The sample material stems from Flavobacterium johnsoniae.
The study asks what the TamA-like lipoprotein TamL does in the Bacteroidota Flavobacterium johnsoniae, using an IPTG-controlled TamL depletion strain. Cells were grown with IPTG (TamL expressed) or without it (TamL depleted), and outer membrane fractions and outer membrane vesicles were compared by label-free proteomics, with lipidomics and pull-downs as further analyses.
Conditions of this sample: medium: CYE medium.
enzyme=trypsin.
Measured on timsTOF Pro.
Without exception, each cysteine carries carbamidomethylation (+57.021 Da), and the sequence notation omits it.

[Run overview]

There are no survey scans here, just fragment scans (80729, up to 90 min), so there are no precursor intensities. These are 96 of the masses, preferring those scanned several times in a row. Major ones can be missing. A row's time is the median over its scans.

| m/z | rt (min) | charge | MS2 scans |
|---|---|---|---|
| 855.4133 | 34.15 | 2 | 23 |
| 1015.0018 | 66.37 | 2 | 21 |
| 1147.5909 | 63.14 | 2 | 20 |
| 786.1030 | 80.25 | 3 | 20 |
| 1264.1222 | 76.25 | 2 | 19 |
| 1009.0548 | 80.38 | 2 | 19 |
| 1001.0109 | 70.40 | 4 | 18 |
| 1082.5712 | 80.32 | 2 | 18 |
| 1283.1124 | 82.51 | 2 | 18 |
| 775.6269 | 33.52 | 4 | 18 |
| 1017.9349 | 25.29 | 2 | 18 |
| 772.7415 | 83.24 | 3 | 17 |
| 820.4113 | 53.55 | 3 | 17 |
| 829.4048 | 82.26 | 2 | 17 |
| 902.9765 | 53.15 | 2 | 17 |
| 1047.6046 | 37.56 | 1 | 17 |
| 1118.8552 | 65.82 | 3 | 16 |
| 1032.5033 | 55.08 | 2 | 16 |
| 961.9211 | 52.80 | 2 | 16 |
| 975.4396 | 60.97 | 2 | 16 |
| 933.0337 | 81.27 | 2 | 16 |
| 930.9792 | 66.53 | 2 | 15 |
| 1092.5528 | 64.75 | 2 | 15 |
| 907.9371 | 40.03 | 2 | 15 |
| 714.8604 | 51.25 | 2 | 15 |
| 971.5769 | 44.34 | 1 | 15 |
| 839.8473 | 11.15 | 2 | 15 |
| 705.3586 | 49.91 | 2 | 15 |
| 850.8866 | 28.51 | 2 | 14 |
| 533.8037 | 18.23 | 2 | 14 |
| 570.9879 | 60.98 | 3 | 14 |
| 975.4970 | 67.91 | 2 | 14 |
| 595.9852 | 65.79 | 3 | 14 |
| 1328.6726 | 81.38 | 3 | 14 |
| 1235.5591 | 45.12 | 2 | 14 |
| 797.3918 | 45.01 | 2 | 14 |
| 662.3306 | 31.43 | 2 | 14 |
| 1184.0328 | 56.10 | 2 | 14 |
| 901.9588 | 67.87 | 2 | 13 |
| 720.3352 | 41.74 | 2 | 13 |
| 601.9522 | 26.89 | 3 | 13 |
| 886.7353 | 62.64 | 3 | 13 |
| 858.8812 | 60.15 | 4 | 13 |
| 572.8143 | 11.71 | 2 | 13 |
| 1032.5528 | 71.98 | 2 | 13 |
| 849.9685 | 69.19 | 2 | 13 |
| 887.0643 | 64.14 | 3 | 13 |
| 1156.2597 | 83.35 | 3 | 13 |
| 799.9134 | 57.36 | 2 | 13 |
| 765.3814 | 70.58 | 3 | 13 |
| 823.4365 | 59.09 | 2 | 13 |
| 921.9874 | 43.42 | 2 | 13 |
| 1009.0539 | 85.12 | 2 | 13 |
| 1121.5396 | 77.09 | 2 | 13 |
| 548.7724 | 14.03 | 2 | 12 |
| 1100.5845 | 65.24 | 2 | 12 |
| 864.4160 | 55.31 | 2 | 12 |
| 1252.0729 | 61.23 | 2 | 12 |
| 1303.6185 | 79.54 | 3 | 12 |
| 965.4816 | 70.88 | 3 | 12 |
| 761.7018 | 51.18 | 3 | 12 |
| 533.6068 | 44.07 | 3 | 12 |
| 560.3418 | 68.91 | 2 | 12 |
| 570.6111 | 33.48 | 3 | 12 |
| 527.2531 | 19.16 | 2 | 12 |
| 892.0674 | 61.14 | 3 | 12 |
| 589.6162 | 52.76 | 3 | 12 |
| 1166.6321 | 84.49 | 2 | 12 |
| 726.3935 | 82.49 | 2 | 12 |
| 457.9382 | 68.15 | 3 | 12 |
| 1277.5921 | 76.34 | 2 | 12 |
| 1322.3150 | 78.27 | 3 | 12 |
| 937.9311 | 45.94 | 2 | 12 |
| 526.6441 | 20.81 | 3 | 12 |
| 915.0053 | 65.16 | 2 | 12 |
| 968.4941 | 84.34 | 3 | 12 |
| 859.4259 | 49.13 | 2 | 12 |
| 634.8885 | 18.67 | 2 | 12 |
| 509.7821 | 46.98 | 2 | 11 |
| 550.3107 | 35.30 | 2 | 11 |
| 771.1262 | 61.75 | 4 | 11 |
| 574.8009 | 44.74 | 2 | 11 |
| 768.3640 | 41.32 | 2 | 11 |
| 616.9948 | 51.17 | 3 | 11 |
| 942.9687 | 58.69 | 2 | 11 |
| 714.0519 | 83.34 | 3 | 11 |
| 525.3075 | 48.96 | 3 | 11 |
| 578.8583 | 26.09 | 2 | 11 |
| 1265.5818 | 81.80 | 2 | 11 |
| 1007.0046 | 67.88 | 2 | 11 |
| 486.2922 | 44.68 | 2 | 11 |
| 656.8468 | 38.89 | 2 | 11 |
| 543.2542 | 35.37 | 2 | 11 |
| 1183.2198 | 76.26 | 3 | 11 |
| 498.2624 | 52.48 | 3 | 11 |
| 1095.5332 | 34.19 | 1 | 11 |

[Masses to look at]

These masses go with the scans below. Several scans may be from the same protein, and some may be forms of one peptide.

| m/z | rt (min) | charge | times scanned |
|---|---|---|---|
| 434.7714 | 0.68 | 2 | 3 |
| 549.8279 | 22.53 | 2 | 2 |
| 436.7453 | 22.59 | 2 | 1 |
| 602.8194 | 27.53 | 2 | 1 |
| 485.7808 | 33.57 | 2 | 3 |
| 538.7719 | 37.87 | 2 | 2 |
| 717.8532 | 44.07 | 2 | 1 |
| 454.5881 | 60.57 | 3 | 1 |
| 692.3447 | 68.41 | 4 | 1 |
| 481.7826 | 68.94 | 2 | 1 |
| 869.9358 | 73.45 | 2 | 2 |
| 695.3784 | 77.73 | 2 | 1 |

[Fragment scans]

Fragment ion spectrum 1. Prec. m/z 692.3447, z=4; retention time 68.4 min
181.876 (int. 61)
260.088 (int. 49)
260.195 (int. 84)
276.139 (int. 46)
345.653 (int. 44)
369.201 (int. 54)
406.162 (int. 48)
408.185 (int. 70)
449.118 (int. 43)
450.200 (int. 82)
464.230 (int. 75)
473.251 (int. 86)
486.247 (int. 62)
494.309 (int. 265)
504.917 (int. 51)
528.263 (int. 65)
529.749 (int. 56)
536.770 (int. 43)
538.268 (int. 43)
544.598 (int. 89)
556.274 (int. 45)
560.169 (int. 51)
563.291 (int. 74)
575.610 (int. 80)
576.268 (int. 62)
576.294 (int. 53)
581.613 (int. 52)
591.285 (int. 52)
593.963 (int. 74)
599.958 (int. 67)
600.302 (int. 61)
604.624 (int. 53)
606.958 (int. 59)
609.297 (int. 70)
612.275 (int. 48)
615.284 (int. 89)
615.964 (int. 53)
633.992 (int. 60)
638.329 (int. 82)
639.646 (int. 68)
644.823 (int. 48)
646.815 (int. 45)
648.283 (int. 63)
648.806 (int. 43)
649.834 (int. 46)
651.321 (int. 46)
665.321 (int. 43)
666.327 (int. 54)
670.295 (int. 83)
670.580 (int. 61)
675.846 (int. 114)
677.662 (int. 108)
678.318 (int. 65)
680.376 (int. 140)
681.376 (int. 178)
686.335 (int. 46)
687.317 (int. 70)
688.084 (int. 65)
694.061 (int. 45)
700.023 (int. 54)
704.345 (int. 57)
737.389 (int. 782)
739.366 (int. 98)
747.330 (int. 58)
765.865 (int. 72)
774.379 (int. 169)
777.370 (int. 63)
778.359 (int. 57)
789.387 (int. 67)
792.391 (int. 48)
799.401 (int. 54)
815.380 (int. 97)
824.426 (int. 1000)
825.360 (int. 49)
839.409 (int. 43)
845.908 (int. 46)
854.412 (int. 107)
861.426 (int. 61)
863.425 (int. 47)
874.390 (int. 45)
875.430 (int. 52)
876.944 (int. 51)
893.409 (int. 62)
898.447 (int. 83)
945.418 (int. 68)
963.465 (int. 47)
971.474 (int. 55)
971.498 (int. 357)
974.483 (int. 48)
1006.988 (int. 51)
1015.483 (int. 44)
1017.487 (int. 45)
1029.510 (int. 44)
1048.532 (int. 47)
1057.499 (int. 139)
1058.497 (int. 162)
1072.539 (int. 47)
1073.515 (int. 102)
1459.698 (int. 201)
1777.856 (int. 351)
Peak assignments:
y2: 260.195
y4: 494.309
y6: 680.376
y7: 737.389
y7 2+: 369.201
y8: 824.426
y9: 971.498
y9 2+: 486.247
y10: 1072.539
y10 2+: 536.770
b6: 686.335
b7: 815.380
b9: 1057.499
b13 2+: 774.379
b15 2+: 898.447
b17 2+: 1015.483
y10-NH3 2+: 528.263
y12-H2O 2+: 644.823
b13-NH3 2+: 765.865
b14-NH3 2+: 839.409
b15-H2O: 1777.856
b16-NH3 2+: 963.465
b17-NH3 2+: 1006.988
precursor-NH3 4+: 688.084
b9 isotope: 1058.497
Ranking:
* APFQNQEEIKFQSFTFSGGEPHIK	0.90

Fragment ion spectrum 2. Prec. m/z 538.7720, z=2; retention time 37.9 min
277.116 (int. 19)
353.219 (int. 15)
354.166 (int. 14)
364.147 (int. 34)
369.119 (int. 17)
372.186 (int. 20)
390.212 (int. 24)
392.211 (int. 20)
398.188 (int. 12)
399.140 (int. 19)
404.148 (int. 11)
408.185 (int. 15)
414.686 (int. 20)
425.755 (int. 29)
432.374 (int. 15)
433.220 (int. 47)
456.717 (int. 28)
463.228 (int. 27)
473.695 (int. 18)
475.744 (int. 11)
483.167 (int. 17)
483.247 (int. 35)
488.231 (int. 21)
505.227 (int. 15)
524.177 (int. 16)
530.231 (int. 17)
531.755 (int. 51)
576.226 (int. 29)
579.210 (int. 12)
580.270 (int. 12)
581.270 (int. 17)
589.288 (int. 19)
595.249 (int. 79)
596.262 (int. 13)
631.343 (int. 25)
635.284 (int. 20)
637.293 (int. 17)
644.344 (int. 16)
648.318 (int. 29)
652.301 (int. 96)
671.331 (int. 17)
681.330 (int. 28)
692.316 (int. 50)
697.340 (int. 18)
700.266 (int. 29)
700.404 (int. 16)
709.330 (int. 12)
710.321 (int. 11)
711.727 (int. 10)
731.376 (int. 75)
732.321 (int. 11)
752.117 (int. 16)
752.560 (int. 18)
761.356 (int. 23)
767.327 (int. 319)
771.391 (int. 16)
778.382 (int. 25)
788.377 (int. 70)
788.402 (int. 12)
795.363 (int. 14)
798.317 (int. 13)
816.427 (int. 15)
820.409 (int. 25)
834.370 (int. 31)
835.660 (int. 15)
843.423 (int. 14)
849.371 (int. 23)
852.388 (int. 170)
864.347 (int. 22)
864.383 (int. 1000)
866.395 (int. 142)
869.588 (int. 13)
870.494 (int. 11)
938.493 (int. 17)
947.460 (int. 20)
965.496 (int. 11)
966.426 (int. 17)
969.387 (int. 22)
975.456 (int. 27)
Peak assignments:
y3: 390.212
y4: 505.227
y5: 652.301
y6: 767.327
y7: 864.383
b7: 788.377
y5-NH3: 635.284
FDT internal: 364.147
PDFDT internal: 576.226
Ranking:
* IVPDFDTNR	0.99

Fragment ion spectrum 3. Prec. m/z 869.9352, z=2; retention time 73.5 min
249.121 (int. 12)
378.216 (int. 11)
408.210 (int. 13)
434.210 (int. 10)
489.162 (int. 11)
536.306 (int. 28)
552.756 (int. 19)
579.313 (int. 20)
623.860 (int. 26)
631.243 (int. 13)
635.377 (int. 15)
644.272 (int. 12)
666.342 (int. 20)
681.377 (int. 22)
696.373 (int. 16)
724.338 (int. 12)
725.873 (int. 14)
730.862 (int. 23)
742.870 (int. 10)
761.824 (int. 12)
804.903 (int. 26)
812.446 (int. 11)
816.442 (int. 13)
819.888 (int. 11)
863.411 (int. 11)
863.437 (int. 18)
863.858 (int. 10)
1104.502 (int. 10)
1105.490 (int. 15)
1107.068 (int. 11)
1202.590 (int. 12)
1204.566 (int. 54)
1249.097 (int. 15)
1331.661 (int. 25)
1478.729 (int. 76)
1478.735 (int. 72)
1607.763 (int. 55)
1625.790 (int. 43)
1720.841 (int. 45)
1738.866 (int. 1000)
Peak assignments:
y3: 408.210
y4: 536.306
y5: 635.377
y10 2+: 623.860
y11 2+: 681.377
b9: 1104.502
b9 2+: 552.756
b11: 1331.661
b11 2+: 666.342
b12: 1478.729
b13: 1607.763
b12-H2O 2+: 730.862
precursor: 1738.866
Ranking:
* DFDDQRVEVVKFEL	0.99

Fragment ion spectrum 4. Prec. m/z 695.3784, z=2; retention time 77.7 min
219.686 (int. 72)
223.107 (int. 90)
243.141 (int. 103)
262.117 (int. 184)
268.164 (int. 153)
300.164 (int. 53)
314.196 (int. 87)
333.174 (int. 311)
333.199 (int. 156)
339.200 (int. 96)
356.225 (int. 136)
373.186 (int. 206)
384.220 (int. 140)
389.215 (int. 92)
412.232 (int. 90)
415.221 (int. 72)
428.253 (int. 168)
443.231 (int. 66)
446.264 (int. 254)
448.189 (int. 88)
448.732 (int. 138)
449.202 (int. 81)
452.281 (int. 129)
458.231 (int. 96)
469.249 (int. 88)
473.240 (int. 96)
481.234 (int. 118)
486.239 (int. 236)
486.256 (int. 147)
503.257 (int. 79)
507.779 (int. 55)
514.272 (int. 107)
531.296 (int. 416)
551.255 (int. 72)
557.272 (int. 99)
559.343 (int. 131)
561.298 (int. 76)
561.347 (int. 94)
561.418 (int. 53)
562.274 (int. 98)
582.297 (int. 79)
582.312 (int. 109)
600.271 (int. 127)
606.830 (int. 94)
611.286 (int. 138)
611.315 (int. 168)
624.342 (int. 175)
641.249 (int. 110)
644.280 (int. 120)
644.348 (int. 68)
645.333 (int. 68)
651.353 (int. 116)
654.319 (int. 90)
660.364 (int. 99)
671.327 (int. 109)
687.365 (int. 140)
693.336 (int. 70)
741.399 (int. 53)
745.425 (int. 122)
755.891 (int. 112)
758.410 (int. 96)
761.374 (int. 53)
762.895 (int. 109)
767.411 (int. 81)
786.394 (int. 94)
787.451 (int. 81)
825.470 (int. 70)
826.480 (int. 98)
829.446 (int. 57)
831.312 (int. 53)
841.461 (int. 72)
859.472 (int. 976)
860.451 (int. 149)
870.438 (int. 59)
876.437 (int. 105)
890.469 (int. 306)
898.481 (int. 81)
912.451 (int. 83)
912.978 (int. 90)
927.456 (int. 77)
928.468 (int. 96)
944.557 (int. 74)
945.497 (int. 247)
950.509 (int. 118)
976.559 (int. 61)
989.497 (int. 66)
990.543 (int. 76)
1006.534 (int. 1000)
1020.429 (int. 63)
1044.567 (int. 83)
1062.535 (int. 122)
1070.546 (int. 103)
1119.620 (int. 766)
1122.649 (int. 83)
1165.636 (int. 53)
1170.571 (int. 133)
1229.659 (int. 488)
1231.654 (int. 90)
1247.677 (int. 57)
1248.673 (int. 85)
Peak assignments:
y3: 333.174
y4: 446.264
y5: 559.343
y6: 745.425
y7: 859.472
y8: 1006.534
y9: 1119.620
y10: 1247.677
y10 2+: 624.342
b4: 384.220
b5: 531.296
b6: 645.333
y4-H2O: 428.253
y7-H2O: 841.461
y8-NH3: 989.497
y10-H2O: 1229.659
y11-NH3 2+: 651.353
b5-NH3: 514.272
a3: 243.141
FN internal: 262.117
QLF internal: 389.215
QLFN internal: 503.257
y10 isotope: 1248.673
Ranking:
* AAQLFNWIIEGK	0.99

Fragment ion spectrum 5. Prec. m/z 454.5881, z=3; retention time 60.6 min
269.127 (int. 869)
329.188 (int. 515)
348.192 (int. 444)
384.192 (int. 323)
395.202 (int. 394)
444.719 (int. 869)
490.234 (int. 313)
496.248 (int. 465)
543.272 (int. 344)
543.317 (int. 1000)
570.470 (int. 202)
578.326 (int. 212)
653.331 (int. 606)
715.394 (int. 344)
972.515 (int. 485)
Peak assignments:
y5: 578.326
y6: 715.394
y9: 972.515
y10 2+: 543.317
YLA internal: 348.192
AVSH internal: 395.202
Ranking:
* LYLAVSHGIFNK	0.90

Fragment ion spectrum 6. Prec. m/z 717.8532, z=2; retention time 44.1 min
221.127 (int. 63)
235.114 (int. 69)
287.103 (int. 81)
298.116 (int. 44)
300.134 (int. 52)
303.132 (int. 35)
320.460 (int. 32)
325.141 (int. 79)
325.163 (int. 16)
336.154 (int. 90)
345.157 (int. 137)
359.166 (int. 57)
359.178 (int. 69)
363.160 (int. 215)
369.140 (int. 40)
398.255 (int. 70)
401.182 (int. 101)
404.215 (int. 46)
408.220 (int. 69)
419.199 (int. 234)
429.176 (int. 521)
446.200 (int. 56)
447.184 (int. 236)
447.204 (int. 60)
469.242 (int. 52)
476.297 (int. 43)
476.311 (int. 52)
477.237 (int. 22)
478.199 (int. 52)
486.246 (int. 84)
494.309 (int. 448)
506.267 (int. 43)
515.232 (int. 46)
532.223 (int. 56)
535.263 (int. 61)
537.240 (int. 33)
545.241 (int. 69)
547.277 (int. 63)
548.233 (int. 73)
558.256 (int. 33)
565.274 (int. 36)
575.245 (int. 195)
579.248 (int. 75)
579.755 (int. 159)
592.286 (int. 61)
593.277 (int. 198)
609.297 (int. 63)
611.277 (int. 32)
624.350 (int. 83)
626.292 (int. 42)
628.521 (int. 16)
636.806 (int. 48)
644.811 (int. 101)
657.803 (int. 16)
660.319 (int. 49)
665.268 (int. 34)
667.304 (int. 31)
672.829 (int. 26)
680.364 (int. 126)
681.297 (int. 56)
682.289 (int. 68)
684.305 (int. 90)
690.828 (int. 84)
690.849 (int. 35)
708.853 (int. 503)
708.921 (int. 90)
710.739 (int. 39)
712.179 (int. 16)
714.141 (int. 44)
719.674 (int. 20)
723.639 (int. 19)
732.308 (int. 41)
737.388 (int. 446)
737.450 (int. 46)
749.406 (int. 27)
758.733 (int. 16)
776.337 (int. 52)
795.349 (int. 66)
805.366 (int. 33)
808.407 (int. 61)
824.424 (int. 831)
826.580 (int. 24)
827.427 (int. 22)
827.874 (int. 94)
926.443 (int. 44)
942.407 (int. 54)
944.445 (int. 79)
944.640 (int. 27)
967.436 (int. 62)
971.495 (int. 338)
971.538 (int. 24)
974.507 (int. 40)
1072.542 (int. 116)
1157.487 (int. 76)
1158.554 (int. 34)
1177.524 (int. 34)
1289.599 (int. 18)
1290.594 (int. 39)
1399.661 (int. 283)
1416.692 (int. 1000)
Relative to scan 1, the neutral mass is about 1331.66 Da lighter. Shared peaks include scan 1's y4, y6, y7, y8, y9, y9 2+ and y10.
Peak assignments:
y4: 494.309
y6: 680.364
y7: 737.388
y8: 824.424
y9: 971.495
y9 2+: 486.246
y10: 1072.542
b3: 363.160
b5: 611.277
b12 2+: 644.811
y4-H2O: 476.297
y9-H2O 2+: 477.237
y12-NH3: 1289.599
b3-H2O: 345.157
b4-H2O: 446.200
b4-NH3: 447.184
b5-H2O: 593.277
b6-NH3: 681.297
b11-H2O: 1157.487
b11-H2O 2+: 579.248
b11-NH3 2+: 579.755
precursor-H2O 2+: 708.853
SFT internal: 336.154
Ranking:
* QSFTFSGGEPHIK	0.99

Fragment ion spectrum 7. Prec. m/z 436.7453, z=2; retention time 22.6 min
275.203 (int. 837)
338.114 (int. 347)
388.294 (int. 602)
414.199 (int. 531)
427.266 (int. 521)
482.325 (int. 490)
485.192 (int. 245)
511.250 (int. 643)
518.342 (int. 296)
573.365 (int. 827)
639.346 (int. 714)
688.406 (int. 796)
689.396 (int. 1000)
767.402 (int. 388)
Peak assignments:
y2: 275.203
y3: 388.294
y6: 573.365
y7: 688.406
b6: 485.192
Ranking:
* SPDGGALKK	0.95

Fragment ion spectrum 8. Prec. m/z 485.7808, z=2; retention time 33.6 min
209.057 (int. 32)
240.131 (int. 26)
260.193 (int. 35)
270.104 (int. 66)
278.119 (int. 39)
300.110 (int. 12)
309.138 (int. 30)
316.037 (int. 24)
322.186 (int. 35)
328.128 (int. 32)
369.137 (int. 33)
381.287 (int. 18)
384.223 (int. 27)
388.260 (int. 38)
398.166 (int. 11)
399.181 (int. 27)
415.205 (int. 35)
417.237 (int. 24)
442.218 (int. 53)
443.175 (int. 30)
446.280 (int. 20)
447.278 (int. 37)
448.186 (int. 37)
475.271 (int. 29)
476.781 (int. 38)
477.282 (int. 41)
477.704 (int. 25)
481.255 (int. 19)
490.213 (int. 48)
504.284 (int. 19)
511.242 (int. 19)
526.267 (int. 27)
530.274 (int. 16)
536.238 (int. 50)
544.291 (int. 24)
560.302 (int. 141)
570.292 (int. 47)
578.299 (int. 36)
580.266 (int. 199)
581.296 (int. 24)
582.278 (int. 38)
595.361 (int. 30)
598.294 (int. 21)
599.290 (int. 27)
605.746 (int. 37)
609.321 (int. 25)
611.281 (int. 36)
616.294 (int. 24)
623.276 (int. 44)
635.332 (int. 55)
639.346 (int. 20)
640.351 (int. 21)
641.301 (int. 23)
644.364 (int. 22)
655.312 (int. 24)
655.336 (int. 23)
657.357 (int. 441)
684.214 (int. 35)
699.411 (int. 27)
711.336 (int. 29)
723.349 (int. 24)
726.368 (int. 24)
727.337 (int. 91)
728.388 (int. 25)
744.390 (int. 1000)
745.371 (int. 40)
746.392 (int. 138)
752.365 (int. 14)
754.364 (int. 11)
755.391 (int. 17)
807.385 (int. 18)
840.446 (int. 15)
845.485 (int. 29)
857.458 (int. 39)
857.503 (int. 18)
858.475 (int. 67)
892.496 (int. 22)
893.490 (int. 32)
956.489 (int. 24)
Peak assignments:
y2: 260.193
y4: 388.260
y6: 560.302
y7: 657.357
y8: 744.390
y9: 857.458
y7-H2O: 639.346
y8-H2O: 726.368
y9-NH3: 840.446
precursor-H2O 2+: 476.781
PDGGA internal: 398.166
precursor-H2O 2+ isotope: 477.282
Ranking:
* LISPDGGALK	0.99

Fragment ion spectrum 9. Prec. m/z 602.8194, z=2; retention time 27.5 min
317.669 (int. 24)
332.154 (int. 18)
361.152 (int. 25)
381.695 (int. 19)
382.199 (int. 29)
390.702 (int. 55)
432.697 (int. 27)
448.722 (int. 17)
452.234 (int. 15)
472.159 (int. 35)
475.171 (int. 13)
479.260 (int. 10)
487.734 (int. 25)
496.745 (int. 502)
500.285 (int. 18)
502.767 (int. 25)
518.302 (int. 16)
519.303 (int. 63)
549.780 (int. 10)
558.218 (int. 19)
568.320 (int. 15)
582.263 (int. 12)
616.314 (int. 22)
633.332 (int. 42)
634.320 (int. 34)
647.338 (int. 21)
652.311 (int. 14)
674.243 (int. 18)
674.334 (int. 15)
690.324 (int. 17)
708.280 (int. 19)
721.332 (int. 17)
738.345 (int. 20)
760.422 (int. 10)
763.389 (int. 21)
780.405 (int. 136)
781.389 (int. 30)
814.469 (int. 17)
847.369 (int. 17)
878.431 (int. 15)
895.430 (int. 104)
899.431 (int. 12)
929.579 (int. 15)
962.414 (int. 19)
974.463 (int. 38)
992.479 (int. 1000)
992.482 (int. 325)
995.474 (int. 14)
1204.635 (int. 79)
Compared with scan 2, the neutral mass is about 128.09 Da heavier. Moved by the same mass: scan 2's y3 to 518.302 (y4 here), y4 to 633.332 (y5 here), y5 to 780.405 (y6 here), y6 to 895.430 (y7 here), y7 to 992.479 (y8 here).
Peak assignments:
y4: 518.302
y5: 633.332
y6: 780.405
y6 2+: 390.702
y7: 895.430
y8: 992.479
y8 2+: 496.745
y6-H2O 2+: 381.695
y8-H2O: 974.463
y8-H2O 2+: 487.734
precursor: 1204.635
Ranking:
* IVPDFDTNRK	0.99

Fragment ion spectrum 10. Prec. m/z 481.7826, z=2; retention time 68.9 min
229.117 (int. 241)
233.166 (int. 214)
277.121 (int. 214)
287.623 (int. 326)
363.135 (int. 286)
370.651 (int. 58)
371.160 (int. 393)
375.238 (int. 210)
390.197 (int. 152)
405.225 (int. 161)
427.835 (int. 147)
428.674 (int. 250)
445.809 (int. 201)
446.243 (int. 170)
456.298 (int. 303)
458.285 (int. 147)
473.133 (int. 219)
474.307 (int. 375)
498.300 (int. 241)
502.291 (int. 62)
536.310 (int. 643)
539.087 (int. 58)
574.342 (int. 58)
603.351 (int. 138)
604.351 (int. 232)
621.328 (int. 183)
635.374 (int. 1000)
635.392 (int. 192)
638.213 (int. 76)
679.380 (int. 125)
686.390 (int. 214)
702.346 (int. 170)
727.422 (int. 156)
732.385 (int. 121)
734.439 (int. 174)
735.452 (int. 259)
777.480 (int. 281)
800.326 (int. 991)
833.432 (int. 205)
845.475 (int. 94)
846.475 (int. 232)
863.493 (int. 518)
Peak assignments:
y4: 536.310
y5: 635.374
y6: 734.439
y7: 863.493
b2: 229.117
y3-H2O: 390.197
y7-H2O: 845.475
y7-NH3: 846.475
VKF internal: 375.238
VVKF internal: 474.307
Ranking:
* VEVVKFEL	0.99

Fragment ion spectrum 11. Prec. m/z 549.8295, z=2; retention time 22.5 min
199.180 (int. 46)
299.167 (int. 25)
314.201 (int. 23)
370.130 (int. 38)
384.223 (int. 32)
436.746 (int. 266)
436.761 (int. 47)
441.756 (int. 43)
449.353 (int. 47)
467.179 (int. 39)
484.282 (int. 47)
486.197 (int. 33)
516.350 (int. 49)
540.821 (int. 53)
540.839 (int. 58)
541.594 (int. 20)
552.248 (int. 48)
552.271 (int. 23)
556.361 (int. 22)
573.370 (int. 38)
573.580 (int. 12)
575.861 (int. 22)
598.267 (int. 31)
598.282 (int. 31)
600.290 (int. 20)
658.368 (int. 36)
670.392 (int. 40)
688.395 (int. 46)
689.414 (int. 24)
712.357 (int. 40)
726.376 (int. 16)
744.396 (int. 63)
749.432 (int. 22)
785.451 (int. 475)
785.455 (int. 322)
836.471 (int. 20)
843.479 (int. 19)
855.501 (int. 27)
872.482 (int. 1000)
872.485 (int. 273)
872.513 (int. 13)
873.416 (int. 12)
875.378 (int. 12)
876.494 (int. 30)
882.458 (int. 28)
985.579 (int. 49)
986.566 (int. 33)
Relative to scan 8, this peptide measures about 128.10 Da heavier. Moved by the same mass: that scan's y4 to 516.350 (y5 here), y6 to 688.395 (y7 here), y7 to 785.451 (y8 here), y8 to 872.482 (y9 here).
Peak assignments:
y5: 516.350
y6: 573.370
y7: 688.395
y8: 785.451
y9: 872.482
y9 2+: 436.746
y10: 985.579
y7-H2O: 670.392
y8-H2O 2+: 384.223
y10-H2O 2+: 484.282
a2: 199.180
precursor-H2O 2+: 540.821
Ranking:
* LISPDGGALKK	0.99

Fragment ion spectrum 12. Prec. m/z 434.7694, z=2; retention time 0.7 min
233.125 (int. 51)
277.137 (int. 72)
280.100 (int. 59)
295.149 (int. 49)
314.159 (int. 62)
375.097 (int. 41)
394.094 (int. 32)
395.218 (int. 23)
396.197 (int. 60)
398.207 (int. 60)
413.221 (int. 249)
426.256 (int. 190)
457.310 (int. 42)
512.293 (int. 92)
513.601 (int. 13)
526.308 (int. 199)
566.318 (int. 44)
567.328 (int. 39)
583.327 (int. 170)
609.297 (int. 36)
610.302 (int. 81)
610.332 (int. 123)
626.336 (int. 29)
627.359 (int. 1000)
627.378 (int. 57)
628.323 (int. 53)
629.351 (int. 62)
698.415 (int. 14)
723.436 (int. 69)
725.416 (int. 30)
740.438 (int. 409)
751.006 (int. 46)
Peak assignments:
y3: 413.221
y4: 526.308
y5: 627.359
y6: 740.438
y2-NH3: 295.149
y3-H2O: 395.218
y3-NH3: 396.197
y5-NH3: 610.332
precursor-NH3 2+: 426.256
Ranking:
* KITITHR	0.85
* other	0.15

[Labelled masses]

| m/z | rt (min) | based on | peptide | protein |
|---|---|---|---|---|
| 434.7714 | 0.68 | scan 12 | KITITHR | Ribose-phosphate pyrophosphokinase (A5FLY3) |
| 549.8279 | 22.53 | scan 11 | LISPDGGALKK | Ribose-phosphate pyrophosphokinase (A5FLY3) |
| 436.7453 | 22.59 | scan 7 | SPDGGALKK | Ribose-phosphate pyrophosphokinase (A5FLY3) |
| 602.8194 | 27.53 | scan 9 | IVPDFDTNRK | Ribose-phosphate pyrophosphokinase (A5FLY3) |
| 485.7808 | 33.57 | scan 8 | LISPDGGALK | Ribose-phosphate pyrophosphokinase (A5FLY3) |
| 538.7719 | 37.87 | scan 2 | IVPDFDTNR | Ribose-phosphate pyrophosphokinase (A5FLY3) |
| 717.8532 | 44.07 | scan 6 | QSFTFSGGEPHIK | Ribose-phosphate pyrophosphokinase (A5FLY3) |
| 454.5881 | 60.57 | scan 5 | LYLAVSHGIFNK | Ribose-phosphate pyrophosphokinase (A5FLY3) |
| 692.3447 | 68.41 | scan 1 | APFQNQEEIKFQSFTFSGGEPHIK | Ribose-phosphate pyrophosphokinase (A5FLY3) |
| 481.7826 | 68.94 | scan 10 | VEVVKFEL | Ribose-phosphate pyrophosphokinase (A5FLY3) |
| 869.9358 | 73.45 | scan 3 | DFDDQRVEVVKFEL | Ribose-phosphate pyrophosphokinase (A5FLY3) |
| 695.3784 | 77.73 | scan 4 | AAQLFNWIIEGK | Alcohol dehydrogenase, zinc-binding domain protein (A5FNA0) |

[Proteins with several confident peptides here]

- Scans 1, 2, 3, 5, 6, 7, 8, 9, 10, 11 and 12: 11 peptides of Ribose-phosphate pyrophosphokinase (Fjoh_0755, A5FLY3). These scans cover residues 10-49, 152-162, 232-243 and 262-275 of its 275 residues.